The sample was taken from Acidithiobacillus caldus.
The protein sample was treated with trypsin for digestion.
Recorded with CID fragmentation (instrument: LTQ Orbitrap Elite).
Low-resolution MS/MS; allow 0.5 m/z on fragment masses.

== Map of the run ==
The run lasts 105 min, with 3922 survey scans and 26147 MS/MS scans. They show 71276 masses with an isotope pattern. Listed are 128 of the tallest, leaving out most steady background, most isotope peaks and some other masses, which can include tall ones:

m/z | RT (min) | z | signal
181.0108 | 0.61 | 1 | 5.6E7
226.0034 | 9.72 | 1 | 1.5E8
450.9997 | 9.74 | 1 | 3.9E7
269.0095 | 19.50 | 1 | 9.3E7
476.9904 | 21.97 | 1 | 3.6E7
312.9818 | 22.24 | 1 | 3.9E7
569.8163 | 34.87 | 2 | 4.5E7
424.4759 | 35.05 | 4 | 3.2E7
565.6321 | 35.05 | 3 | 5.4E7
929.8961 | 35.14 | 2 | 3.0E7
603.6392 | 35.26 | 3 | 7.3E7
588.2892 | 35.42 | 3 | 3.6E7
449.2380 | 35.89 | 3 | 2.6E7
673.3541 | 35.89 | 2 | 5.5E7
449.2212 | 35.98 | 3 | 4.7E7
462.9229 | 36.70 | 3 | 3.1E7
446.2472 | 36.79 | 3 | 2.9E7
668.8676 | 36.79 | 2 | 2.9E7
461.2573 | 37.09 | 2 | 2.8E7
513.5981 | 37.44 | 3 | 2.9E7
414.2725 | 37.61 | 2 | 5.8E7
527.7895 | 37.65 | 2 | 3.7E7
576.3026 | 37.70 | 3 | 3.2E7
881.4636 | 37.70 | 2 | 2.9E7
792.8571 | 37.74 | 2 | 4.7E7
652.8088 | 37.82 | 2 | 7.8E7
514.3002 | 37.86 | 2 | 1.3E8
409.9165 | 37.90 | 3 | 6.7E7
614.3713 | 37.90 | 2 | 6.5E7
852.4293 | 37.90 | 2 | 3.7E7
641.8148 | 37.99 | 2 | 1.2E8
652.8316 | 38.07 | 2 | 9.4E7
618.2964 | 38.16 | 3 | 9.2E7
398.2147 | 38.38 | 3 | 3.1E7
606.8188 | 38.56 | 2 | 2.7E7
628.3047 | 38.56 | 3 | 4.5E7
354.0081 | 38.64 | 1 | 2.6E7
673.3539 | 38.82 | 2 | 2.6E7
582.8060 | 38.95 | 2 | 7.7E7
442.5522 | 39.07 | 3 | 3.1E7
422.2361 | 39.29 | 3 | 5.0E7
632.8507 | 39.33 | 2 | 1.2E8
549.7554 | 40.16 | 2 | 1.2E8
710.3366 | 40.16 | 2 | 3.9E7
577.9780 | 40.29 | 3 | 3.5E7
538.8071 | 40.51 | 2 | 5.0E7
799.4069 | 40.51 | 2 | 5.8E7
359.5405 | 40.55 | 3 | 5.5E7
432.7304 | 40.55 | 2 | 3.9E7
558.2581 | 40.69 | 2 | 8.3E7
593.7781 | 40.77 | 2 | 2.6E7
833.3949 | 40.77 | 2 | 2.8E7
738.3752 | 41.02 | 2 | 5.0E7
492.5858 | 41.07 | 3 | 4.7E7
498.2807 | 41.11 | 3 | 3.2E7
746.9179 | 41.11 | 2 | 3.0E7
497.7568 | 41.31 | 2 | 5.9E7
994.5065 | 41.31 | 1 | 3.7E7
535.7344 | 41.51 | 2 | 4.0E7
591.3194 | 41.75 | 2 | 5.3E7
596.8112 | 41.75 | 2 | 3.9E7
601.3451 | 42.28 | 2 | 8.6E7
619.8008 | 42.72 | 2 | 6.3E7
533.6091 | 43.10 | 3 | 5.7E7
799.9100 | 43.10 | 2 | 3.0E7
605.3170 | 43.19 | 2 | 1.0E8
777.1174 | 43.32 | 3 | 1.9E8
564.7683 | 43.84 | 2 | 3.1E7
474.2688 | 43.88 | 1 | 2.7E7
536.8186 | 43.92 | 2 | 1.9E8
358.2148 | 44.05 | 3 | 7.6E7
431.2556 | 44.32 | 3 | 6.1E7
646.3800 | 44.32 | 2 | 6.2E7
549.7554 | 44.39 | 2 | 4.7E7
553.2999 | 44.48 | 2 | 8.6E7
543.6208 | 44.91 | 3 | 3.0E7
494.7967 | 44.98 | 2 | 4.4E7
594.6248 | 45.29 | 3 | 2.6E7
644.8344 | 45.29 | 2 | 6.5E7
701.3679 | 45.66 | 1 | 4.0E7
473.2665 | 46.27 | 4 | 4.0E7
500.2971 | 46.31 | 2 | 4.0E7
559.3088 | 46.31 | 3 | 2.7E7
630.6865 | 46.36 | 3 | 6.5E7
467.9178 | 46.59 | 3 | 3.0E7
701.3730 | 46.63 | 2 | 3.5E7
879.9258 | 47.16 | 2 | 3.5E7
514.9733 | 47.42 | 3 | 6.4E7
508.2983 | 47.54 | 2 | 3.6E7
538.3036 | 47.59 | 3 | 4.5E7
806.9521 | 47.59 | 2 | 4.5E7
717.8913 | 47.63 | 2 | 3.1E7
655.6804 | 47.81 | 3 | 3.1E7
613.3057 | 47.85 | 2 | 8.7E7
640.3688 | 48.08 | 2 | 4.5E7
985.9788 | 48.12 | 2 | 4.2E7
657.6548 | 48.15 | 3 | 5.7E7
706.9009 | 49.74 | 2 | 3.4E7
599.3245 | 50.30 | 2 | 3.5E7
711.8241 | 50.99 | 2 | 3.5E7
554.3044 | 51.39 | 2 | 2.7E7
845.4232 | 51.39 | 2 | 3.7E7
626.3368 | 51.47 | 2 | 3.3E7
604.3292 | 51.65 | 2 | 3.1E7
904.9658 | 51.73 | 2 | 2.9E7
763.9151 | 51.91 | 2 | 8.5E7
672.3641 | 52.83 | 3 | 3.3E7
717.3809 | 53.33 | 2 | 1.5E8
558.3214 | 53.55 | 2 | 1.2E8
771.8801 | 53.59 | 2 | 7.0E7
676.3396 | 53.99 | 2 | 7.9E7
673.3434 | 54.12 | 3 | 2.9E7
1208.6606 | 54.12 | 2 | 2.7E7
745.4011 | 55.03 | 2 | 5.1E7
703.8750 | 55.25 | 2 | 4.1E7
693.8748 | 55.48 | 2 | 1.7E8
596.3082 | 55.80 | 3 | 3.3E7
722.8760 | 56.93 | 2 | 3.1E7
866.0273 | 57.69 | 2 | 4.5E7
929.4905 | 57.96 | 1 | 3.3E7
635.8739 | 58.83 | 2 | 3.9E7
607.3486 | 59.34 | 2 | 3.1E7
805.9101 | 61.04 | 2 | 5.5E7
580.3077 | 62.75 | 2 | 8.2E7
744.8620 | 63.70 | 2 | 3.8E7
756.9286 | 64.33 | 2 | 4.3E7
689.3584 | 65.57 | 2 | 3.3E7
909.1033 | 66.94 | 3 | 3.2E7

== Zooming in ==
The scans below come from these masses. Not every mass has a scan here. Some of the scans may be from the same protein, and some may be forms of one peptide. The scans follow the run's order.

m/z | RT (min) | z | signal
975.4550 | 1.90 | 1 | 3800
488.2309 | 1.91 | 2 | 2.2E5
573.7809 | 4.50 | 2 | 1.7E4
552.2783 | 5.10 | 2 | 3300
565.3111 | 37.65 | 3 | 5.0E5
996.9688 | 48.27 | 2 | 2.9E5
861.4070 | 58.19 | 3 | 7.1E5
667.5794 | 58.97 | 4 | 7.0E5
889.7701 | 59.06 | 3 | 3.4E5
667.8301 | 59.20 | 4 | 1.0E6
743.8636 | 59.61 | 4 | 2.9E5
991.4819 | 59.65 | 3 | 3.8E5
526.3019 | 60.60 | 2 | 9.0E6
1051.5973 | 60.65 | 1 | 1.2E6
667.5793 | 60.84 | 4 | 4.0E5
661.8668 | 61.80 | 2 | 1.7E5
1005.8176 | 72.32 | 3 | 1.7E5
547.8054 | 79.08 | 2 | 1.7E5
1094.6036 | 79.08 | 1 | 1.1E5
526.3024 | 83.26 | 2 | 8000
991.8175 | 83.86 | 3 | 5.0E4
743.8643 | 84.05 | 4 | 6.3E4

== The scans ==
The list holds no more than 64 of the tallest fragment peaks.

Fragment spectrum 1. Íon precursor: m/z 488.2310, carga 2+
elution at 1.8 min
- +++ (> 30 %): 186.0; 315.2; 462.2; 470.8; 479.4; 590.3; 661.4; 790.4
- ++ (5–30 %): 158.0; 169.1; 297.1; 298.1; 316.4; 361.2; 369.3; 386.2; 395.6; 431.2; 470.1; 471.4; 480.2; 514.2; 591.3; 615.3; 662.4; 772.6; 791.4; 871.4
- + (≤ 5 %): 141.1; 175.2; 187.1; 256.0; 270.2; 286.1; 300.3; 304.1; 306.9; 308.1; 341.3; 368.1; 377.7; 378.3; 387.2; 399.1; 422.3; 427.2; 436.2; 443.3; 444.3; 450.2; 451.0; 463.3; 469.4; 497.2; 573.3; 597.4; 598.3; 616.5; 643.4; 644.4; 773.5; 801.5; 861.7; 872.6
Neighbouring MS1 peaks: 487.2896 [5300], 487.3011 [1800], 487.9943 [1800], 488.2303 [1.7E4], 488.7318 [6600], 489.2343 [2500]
Interpreted peaks: p-H2O(2+) at 479.4; y6 at 661.4; y7 at 790.4; b3 at 315.2; y5 at 590.3; y4 at 462.2; b2 at 186.0; b4 at 386.2; y3 at 361.2; y6+i at 662.4; y7+i at 791.4; y8(2+) at 431.2; b2-NH3 at 169.1; a2 or y1-NH3 at 158.0; b5 at 514.2; b6 at 615.3; b3-H2O at 297.1; y5+i at 591.3; b4-NH3 at 369.3; y7(2+) at 395.6; b4-H2O at 368.1; y4+i at 463.3; y1 at 175.2; y6-H2O at 643.4; y2 at 304.1; b6-NH3 at 598.3; b6+i at 616.5; b4+i at 387.2
Sequence: NAEAQTGER, 0.99
From: Ribulose bisphosphate carboxylase large chain (cbbL, A0A1E7YS71)

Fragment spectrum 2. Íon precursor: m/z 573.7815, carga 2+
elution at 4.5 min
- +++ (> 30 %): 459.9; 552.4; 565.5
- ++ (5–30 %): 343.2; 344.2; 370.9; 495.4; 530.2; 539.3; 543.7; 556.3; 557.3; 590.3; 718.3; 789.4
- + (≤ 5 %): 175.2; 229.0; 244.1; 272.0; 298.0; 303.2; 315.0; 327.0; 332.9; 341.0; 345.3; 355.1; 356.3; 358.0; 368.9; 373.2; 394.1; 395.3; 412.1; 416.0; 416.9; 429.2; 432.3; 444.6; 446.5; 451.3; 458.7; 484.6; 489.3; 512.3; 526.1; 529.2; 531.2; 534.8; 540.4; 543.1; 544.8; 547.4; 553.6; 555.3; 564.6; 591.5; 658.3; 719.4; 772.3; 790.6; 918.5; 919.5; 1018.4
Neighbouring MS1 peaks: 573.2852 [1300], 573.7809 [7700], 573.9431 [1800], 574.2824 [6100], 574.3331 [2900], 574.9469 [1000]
Interpreted peaks: p-NH3(2+) at 565.5; y8(2+) at 459.9; y9(2+) at 495.4; y7 at 789.4; y5 at 590.3; b5-H2O at 539.3; y6 at 718.3; y2 at 303.2; y4 at 489.3; y7(2+) at 395.3; b3 at 358.0; b3-NH3 at 341.0; p-H2O(2+) at 564.6; b4 at 429.2; y5+i at 591.5; b5-H2O+i at 540.4; y6+i at 719.4
Sequence: [+43.0058]-NAEAQTGERK, 0.85; or anything else, 0.15
From: Ribulose bisphosphate carboxylase large chain (cbbL, A0A1E7YS71)

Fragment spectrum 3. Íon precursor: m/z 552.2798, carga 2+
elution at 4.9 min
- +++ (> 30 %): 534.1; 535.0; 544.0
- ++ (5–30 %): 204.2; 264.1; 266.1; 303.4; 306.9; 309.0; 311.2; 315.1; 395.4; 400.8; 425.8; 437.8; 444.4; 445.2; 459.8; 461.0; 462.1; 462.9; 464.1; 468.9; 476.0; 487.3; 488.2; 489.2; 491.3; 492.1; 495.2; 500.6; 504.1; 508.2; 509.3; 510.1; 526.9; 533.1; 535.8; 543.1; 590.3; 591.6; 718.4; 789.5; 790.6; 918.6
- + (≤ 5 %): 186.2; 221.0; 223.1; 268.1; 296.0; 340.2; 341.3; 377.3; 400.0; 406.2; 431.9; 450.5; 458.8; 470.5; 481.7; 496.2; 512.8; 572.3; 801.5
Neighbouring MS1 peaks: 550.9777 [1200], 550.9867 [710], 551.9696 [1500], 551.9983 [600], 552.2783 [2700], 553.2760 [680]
Compared with scan 2, the neutral mass is about 43.00 Da lighter. Recurring here: that scan's y2, y4, y5, y6, y7, y7(2+), y8(2+) and y9(2+). Shifted by that mass: scan 2's b3 to 315.1.
Interpreted peaks: y7 at 789.5; y4 at 489.2; y8(2+) at 459.8; y6 at 718.4; p-H2O(2+) at 543.1; y5 at 590.3; y2 at 303.4; y9(2+) at 495.2; y7+i at 790.6; b3 at 315.1; y7(2+) at 395.4; y8 at 918.6; y5-H2O at 572.3; b2 at 186.2
Sequence: NAEAQTGERK, 0.98
From: Ribulose bisphosphate carboxylase large chain (cbbL, A0A1E7YS71)

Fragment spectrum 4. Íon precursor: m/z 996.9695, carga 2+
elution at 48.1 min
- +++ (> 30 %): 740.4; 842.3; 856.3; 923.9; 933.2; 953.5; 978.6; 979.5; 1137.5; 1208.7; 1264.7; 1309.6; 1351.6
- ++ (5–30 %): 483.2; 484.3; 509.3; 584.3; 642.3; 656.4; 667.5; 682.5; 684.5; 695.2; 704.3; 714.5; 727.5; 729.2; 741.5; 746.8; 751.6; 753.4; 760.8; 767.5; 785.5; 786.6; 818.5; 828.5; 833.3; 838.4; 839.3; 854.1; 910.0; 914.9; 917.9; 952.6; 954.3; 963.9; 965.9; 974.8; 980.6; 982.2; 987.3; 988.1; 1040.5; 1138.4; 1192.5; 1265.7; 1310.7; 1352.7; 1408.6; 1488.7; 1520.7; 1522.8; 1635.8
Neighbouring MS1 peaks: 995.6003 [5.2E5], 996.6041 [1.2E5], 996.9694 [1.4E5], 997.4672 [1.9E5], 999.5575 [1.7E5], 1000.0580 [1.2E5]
Interpreted peaks: y9 at 1137.5; y11 at 1309.6; y6 or b8 at 856.3; y7 or b9 at 953.5; y10 at 1208.7; b8-H2O or y6-H2O at 838.4; p-H2O(2+) at 988.1; b6 at 684.5; y14 at 1635.8; y9+i at 1138.4; b7 at 785.5; y5 at 727.5; y13 at 1522.8; y8 or b10 at 1040.5; y14(2+) at 818.5; y11+i at 1310.7; y12 at 1408.6; b6-NH3 at 667.5; b7-H2O at 767.5; a6 at 656.4
Sequence: GHYLNVTAPSPEEMYER, 0.90
From: Ribulose bisphosphate carboxylase large chain (cbbL, A0A1E7YS71)

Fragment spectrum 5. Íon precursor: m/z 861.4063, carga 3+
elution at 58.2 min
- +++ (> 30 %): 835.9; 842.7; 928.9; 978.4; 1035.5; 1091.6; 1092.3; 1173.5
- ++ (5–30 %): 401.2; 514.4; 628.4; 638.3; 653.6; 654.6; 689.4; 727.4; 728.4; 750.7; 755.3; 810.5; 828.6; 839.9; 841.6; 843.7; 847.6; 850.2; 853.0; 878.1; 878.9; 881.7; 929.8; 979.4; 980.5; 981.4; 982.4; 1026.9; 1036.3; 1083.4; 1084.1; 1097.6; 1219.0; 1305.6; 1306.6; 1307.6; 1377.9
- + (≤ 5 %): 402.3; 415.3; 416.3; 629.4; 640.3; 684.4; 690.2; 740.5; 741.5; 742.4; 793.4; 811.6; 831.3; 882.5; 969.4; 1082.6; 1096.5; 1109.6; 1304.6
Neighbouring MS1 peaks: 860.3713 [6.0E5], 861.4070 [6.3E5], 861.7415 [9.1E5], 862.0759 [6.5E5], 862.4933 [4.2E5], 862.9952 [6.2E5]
Interpreted peaks: y16(2+) at 928.9; y18(2+) at 1035.5; y14(2+) at 842.7; y20(2+) at 1173.5; y17(2+) at 978.4; y19(2+) at 1091.6; b7 at 828.6; b6 at 727.4; b3 at 401.2; y15(2+) at 878.1; b5 at 628.4; b4 at 514.4; b6+i at 728.4; b7-H2O at 810.5; y12(2+) at 750.7; b19(2+) at 1109.6; b7-H2O+i at 811.6; b5+i at 629.4; b3+i at 402.3
Sequence: [+43.0058]-GHYLNVTAPSPEEMYERAEFAK, 0.80; or anything else, 0.20
From: Ribulose bisphosphate carboxylase large chain (cbbL, A0A1E7YS71), if the peptide is right

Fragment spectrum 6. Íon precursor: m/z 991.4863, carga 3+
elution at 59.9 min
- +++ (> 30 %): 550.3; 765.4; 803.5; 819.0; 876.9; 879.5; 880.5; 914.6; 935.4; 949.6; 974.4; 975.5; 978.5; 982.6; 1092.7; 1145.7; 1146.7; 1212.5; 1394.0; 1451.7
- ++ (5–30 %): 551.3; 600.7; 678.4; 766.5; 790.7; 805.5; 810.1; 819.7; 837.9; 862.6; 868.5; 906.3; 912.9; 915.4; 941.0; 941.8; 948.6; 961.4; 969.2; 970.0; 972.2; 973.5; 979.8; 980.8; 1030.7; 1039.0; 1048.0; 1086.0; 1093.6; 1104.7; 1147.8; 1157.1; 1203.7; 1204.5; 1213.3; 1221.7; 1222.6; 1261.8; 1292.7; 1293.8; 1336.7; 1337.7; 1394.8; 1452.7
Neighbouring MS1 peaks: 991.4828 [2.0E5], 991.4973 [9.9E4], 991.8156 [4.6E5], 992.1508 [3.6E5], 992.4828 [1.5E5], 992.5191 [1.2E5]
Interpreted peaks: b16(2+) at 876.9; b11 at 1145.7; y4 at 550.3; y7 at 879.5; y15(2+) at 914.6; y6 at 765.4; b15(2+) at 819.0; y9 at 1092.7; b11+i at 1146.7; b22(2+) at 1212.5; y12 at 1451.7; b7 at 803.5; y7+i at 880.5; y8 at 978.5; b12 at 1292.7; b10 at 1030.7; y12+i at 1452.7; y10 at 1221.7; y11 at 1336.7; y4+i at 551.3; y11+i at 1337.7; y16(2+) at 972.2; y9+i at 1093.6; b20(2+) at 1104.7; b17(2+) at 941.0; y13(2+) at 790.7; y5 at 678.4; y10+i at 1222.6; b12+i at 1293.8; b15-H2O(2+) at 810.1; y6+i at 766.5
Sequence: AVYEALRGGLDFTKDDENVNSQPFMR, 0.99
From: Ribulose bisphosphate carboxylase large chain (cbbL, A0A1E7YS71)

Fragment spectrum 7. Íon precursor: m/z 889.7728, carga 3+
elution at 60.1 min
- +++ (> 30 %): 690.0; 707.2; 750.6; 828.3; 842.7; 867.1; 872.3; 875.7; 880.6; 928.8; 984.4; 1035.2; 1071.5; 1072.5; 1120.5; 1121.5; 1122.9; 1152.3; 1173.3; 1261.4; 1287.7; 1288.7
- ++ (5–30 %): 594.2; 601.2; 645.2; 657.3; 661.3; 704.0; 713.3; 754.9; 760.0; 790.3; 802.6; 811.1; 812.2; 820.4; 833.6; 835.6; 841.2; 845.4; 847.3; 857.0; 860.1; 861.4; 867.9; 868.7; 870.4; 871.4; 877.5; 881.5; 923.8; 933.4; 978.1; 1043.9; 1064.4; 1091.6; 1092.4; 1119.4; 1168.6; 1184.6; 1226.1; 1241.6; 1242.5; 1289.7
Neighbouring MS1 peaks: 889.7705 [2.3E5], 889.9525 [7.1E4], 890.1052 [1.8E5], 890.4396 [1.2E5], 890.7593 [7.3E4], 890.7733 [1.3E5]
Interpreted peaks: y14(2+) at 842.7; b22(2+) at 1261.4; b20(2+) at 1152.3; y18(2+) at 1035.2; b15(2+) or y21(3+) at 828.3; y12(2+) at 750.6; y16(2+) at 928.8; y20(2+) at 1173.3; b9 at 984.4; y21(2+) at 1241.6; y19(2+) at 1091.6; b11 at 1168.6; b6 at 713.3; y22(3+) at 847.3; y17(2+) at 978.1
Sequence: KGHYLNVTAPSPEEMYERAEFAK, 0.99
From: Ribulose bisphosphate carboxylase large chain (cbbL, A0A1E7YS71)

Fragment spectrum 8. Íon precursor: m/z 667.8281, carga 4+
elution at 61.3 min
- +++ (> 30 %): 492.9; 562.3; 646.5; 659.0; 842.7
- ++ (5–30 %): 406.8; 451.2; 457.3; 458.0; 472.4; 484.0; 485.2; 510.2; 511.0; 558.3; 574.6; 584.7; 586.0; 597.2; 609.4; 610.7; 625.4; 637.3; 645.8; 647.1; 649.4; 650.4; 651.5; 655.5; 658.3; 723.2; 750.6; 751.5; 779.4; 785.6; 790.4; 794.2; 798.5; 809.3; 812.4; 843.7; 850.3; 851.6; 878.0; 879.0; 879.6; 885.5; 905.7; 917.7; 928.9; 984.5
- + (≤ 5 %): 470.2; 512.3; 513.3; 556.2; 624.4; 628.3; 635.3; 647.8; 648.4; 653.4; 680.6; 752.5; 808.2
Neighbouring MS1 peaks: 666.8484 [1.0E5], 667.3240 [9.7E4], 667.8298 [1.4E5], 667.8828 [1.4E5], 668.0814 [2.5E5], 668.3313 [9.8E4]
Interpreted peaks: y14(2+) at 842.7; y14(3+) at 562.3; b9(2+) at 492.9; y16(2+) at 928.9; y15(2+) at 878.0; b8(2+) at 457.3; y7 at 850.3; b7(2+) at 406.8; y12(2+) at 750.6; b9 at 984.5; b7 at 812.4
Sequence: KGHYLNVTAPSPEEMYERAEFAK isolated at M+1, 0.35; or anything else, 0.65
From: Ribulose bisphosphate carboxylase large chain (cbbL, A0A1E7YS71), if the peptide is right

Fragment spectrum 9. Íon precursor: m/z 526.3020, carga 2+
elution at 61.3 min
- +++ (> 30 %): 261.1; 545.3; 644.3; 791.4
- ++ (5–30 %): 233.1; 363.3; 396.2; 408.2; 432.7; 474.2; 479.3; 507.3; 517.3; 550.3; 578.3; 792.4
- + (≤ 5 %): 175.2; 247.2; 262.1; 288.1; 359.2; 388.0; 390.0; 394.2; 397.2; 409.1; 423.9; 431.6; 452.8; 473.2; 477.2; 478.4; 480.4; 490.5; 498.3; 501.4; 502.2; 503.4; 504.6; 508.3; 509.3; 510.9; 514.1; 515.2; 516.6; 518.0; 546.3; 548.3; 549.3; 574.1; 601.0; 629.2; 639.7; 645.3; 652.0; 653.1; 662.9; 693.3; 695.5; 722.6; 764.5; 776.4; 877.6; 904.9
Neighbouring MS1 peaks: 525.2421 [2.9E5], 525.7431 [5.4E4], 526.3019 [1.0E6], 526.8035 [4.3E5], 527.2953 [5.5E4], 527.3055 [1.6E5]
Interpreted peaks: y7 at 791.4; y5 at 545.3; y6 at 644.3; b2 at 261.1; a2 at 233.1; b3 at 408.2; y4 at 474.2; b4 at 507.3; y7(2+) at 396.2; a4 at 479.3; b5 at 578.3; y7+i at 792.4; p-H2O(2+) at 517.3; a5 at 550.3; b8 at 877.6; y6+i at 645.3; y3 at 359.2; y5+i at 546.3; y2 at 288.1; b4+i at 508.3; b7 at 764.5; b6 at 693.3; b3+i at 409.1
Sequence: FLFVADAIR, 0.99
From: Ribulose bisphosphate carboxylase large chain (cbbL, A0A1E7YS71)

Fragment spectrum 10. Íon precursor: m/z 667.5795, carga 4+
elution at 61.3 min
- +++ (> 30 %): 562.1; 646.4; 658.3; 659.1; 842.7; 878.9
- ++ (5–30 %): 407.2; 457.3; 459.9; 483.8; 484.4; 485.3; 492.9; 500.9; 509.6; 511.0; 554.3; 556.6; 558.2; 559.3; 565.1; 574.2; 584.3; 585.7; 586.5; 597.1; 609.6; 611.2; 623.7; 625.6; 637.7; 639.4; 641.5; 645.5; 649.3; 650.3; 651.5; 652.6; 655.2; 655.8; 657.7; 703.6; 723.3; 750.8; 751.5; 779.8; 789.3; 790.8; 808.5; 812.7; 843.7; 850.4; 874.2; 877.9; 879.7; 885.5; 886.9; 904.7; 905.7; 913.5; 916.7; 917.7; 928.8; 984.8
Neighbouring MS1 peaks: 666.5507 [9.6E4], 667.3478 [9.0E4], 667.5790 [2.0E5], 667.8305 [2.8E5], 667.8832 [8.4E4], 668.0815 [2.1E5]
Interpreted peaks: y14(2+) at 842.7; y14(3+) at 562.1; b9(2+) at 492.9; y16(2+) at 928.8; y7 at 850.4; b8(2+) at 457.3; y15(2+) at 877.9; b8 at 913.5
Sequence: KGHYLNVTAPSPEEMYERAEFAK, 0.90
From: Ribulose bisphosphate carboxylase large chain (cbbL, A0A1E7YS71)

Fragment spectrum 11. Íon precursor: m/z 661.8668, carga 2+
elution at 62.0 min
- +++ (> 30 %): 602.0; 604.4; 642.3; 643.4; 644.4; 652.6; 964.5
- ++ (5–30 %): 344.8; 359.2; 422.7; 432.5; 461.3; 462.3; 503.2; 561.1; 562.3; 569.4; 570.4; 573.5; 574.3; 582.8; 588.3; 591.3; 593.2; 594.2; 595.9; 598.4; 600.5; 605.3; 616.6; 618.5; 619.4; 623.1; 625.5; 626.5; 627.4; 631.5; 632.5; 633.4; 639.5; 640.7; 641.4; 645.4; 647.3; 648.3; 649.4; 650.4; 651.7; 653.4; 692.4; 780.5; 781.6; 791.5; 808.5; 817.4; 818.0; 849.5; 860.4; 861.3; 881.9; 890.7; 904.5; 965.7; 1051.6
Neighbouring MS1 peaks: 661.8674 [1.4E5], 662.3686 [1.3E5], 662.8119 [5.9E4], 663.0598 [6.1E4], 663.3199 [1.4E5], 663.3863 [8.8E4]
Compared with scan 9, this peptide measures about 271.13 Da heavier. Recurring here: scan 9's y3, y6 and y7. Shifted by that mass: scan 9's b5 to 849.5 (b7 here), b6 to 964.5 (b8 here).
Interpreted peaks: y10(2+) at 604.4; p-H2O(2+) at 652.6; y6 at 644.4; b8 at 964.5; y3 at 359.2; y6+i at 645.4; y8 at 904.5; y7 at 791.5; y9 at 1051.6; b7 at 849.5; b8+i at 965.7
Sequence: DRFLFVADAIR, 0.99
From: Ribulose bisphosphate carboxylase large chain (cbbL, A0A1E7YS71)

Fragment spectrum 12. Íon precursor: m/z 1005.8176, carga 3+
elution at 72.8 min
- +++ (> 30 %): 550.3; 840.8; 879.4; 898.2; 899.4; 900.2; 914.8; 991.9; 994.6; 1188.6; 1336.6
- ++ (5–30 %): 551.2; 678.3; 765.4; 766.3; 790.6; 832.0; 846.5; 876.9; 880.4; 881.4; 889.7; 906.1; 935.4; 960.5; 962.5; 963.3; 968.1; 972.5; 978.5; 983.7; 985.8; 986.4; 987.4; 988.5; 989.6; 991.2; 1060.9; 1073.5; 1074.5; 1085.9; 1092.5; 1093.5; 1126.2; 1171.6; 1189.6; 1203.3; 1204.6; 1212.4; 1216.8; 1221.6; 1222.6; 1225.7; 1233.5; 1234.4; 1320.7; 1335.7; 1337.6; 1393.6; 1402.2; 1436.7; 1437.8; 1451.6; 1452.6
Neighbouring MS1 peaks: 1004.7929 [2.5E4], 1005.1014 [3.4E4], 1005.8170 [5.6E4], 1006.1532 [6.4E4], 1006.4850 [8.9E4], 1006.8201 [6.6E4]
Relative to scan 6, the neutral mass is about 42.99 Da heavier. The peaks in common include scan 6's y7, y8, y9, y10, y11, y12, y13(2+) and y15(2+). Shifted by that mass, divided by the ion's charge: that scan's b7 to 846.5, b10 to 1073.5, b11 to 1188.6, b12 to 1335.7, b16(2+) to 898.2.
Interpreted peaks: y15(2+) at 914.8; y4 at 550.3; y7 at 879.4; y14(2+) at 840.8; b11 at 1188.6; y11 at 1336.6; b16(2+) at 898.2; y9 at 1092.5; y10 at 1221.6; b11+i at 1189.6; y6 at 765.4; y12 at 1451.6; y7+i at 880.4; y8 at 978.5; y13(2+) at 790.6; b7 at 846.5; y11+i at 1337.6; b12 at 1335.7; y10+i at 1222.6; b20(2+) at 1126.2; b13 at 1436.7; y9+i at 1093.5; y4+i at 551.2; y12+i at 1452.6; b17(2+) at 962.5; b10 at 1073.5; b11-NH3 at 1171.6; y5 at 678.3; b13+i at 1437.8; b22(2+) at 1233.5; y6+i at 766.3; b9 at 960.5
Sequence: [+43.0058]-AVYEALRGGLDFTKDDENVNSQPFMR, 0.70; or anything else, 0.30
From: Ribulose bisphosphate carboxylase large chain (cbbL, A0A1E7YS71), if the peptide is right

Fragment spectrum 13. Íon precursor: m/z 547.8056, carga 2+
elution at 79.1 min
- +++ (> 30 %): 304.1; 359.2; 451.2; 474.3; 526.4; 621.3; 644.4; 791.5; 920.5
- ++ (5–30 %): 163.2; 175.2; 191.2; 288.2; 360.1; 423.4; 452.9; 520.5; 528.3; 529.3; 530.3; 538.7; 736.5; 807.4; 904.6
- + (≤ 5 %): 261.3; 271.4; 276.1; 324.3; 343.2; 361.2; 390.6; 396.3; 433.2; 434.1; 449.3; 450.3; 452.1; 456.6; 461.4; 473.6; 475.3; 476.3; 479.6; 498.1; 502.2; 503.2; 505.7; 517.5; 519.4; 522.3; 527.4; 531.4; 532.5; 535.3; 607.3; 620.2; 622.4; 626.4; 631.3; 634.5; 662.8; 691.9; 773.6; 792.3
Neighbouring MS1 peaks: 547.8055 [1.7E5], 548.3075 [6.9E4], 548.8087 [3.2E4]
Relative to scan 9, this peptide measures about 43.01 Da heavier. Shared peaks include scan 9's y2, y3, y4, y6, y7 and y7(2+). Shifted by that mass: that scan's b2 to 304.1, b3 to 451.2, b5 to 621.3, b7 to 807.4, b8 to 920.5.
Interpreted peaks: b3 at 451.2; y6 at 644.4; y7 at 791.5; y3 at 359.2; y4 at 474.3; b2 at 304.1; b5 at 621.3; b8 at 920.5; b7 at 807.4; y2 at 288.2; b1 at 191.2; p-H2O(2+) at 538.7; y1 at 175.2; y8 at 904.6; a3 at 423.4; y5-NH3 at 528.3; y3+i at 360.1; a1 at 163.2; y6-H2O at 626.4; y7+i at 792.3; a2 at 276.1; a4 at 522.3; b5+i at 622.4; b3+i at 452.1; y7(2+) at 396.3; y4+i at 475.3; b3-H2O at 433.2
Sequence: [+43.0058]-FLFVADAIR, 0.90
From: Ribulose bisphosphate carboxylase large chain (cbbL, A0A1E7YS71)

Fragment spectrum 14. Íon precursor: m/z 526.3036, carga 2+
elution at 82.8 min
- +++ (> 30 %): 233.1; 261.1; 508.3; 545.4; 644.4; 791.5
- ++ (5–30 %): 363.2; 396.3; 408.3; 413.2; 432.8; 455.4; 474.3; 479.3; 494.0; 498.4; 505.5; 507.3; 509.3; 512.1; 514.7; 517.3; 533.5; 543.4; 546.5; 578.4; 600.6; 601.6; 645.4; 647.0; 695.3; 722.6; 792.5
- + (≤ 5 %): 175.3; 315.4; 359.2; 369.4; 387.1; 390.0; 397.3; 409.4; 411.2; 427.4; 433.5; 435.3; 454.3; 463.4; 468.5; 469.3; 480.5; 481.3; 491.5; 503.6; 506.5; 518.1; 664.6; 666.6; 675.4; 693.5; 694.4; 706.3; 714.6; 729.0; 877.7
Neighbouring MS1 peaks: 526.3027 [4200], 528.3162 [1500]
The same precursor as scan 9, but 22 min later. The peaks in common include that scan's b6, b8, y3, y4, y5, y6, y7 and y7(2+).
Interpreted peaks: y7 at 791.5; y5 at 545.4; b2 at 261.1; y6 at 644.4; a2 at 233.1; b3 at 408.3; b4 at 507.3; y4 at 474.3; y7+i at 792.5; y7(2+) at 396.3; p-H2O(2+) at 517.3; y5+i at 546.5; b5 at 578.4; y6+i at 645.4; b6-H2O at 675.4; b8 at 877.7; b3+i at 409.4; b6 at 693.5; y1 at 175.3; y3 at 359.2
Sequence: FLFVADAIR, 0.99
From: Ribulose bisphosphate carboxylase large chain (cbbL, A0A1E7YS71)

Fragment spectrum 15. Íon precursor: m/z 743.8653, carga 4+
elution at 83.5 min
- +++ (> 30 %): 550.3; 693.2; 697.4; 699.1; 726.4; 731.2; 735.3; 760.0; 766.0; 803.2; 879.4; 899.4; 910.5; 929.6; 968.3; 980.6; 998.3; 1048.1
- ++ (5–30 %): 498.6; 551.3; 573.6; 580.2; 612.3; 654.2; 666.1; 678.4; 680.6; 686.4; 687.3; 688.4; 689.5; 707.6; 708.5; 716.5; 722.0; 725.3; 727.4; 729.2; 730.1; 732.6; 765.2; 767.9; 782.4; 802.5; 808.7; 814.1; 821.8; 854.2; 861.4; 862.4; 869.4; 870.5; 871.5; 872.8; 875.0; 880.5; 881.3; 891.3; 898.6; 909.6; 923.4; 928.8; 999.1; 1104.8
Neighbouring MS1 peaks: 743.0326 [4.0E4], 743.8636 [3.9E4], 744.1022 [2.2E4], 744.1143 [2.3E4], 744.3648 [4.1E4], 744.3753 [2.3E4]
Same neutral mass as scan 6, at another charge, but 24 min later. Recurring here: scan 6's b20(2+), y4, y5, y6 and y7.
Interpreted peaks: b18(2+) at 998.3; b21(3+) at 766.0; y4 at 550.3; y12(2+) at 726.4; y7 at 879.4; b9-H2O at 899.4; b13(2+) at 697.4; b20(2+) at 1104.8; y4+i at 551.3; y7+i at 880.5; y5 at 678.4; y7-NH3 at 862.4; y6 at 765.2; b11(2+) at 573.6; y7-H2O at 861.4
Sequence: AVYEALRGGLDFTKDDENVNSQPFMR, 0.99
From: Ribulose bisphosphate carboxylase large chain (cbbL, A0A1E7YS71)

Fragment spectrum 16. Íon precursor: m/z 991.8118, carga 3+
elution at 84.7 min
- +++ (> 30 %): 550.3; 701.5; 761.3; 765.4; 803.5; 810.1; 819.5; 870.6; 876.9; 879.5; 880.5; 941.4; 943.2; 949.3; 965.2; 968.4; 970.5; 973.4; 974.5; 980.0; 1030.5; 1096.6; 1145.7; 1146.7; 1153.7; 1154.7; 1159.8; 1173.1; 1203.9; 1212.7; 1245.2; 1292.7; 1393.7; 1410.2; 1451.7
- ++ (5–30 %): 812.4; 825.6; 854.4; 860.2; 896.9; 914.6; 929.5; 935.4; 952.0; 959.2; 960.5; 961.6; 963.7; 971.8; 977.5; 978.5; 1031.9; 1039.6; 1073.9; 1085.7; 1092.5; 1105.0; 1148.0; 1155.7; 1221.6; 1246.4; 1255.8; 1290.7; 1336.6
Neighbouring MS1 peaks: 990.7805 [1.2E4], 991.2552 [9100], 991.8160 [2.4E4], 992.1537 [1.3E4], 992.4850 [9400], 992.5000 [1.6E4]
Interpreted peaks: y7 at 879.5; b11 at 1145.7; b16(2+) at 876.9; y4 at 550.3; b11+i at 1146.7; y7+i at 880.5; y6 at 765.4; b7 at 803.5; b12 at 1292.7; b13 at 1393.7; b14(2+) at 761.3; y12 at 1451.7; b17(2+) at 941.4; b10 at 1030.5; y8 at 978.5; y15(2+) at 914.6; y9 at 1092.5; y16(2+) at 971.8; b21(2+) at 1148.0; y8-H2O at 960.5; y10 at 1221.6; y22(2+) at 1255.8; y11 at 1336.6; y19(2+) at 1085.7
Sequence: AVYEALRGGLDFTKDDENVNSQPFMR isolated at M+1, 0.40; or anything else, 0.60
From: Ribulose bisphosphate carboxylase large chain (cbbL, A0A1E7YS71), if the peptide is right

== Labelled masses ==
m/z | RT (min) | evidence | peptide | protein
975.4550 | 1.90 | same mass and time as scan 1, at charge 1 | NAEAQTGER | cbbL
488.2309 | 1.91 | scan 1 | NAEAQTGER | cbbL
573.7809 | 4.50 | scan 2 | [+43.0058]-NAEAQTGERK | cbbL
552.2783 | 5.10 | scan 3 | NAEAQTGERK | cbbL
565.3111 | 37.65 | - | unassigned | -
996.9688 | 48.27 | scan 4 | GHYLNVTAPSPEEMYER | cbbL
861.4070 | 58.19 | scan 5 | [+43.0058]-GHYLNVTAPSPEEMYERAEFAK (uncertain) | cbbL, if the peptide is right
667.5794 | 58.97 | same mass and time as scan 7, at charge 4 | KGHYLNVTAPSPEEMYERAEFAK | cbbL
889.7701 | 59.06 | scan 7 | KGHYLNVTAPSPEEMYERAEFAK | cbbL
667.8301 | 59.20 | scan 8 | KGHYLNVTAPSPEEMYERAEFAK isolated at M+1 (only a guess) | cbbL, if the peptide is right
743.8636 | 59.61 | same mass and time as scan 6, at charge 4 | AVYEALRGGLDFTKDDENVNSQPFMR | cbbL
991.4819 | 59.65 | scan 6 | AVYEALRGGLDFTKDDENVNSQPFMR | cbbL
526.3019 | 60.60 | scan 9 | FLFVADAIR | cbbL
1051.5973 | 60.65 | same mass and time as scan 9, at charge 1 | FLFVADAIR | cbbL
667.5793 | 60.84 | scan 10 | KGHYLNVTAPSPEEMYERAEFAK | cbbL
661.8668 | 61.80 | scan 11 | DRFLFVADAIR | cbbL
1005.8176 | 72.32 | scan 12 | [+43.0058]-AVYEALRGGLDFTKDDENVNSQPFMR (uncertain) | cbbL, if the peptide is right
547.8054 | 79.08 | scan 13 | [+43.0058]-FLFVADAIR | cbbL
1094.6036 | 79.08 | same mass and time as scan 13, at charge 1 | [+43.0058]-FLFVADAIR | cbbL
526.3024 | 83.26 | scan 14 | FLFVADAIR | cbbL
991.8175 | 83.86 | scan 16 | AVYEALRGGLDFTKDDENVNSQPFMR isolated at M+1 (only a guess) | cbbL, if the peptide is right
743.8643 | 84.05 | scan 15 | AVYEALRGGLDFTKDDENVNSQPFMR | cbbL

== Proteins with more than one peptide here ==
- Scans 1, 2, 3, 4, 6, 7, 9, 10, 11, 13, 14 and 15: 7 peptides of Ribulose bisphosphate carboxylase large chain (cbbL, A0A1E7YS71). These scans cover residues 180-205 and 208-250 of its 472 residues. Scans 5, 8, 12 and 16 may belong here too.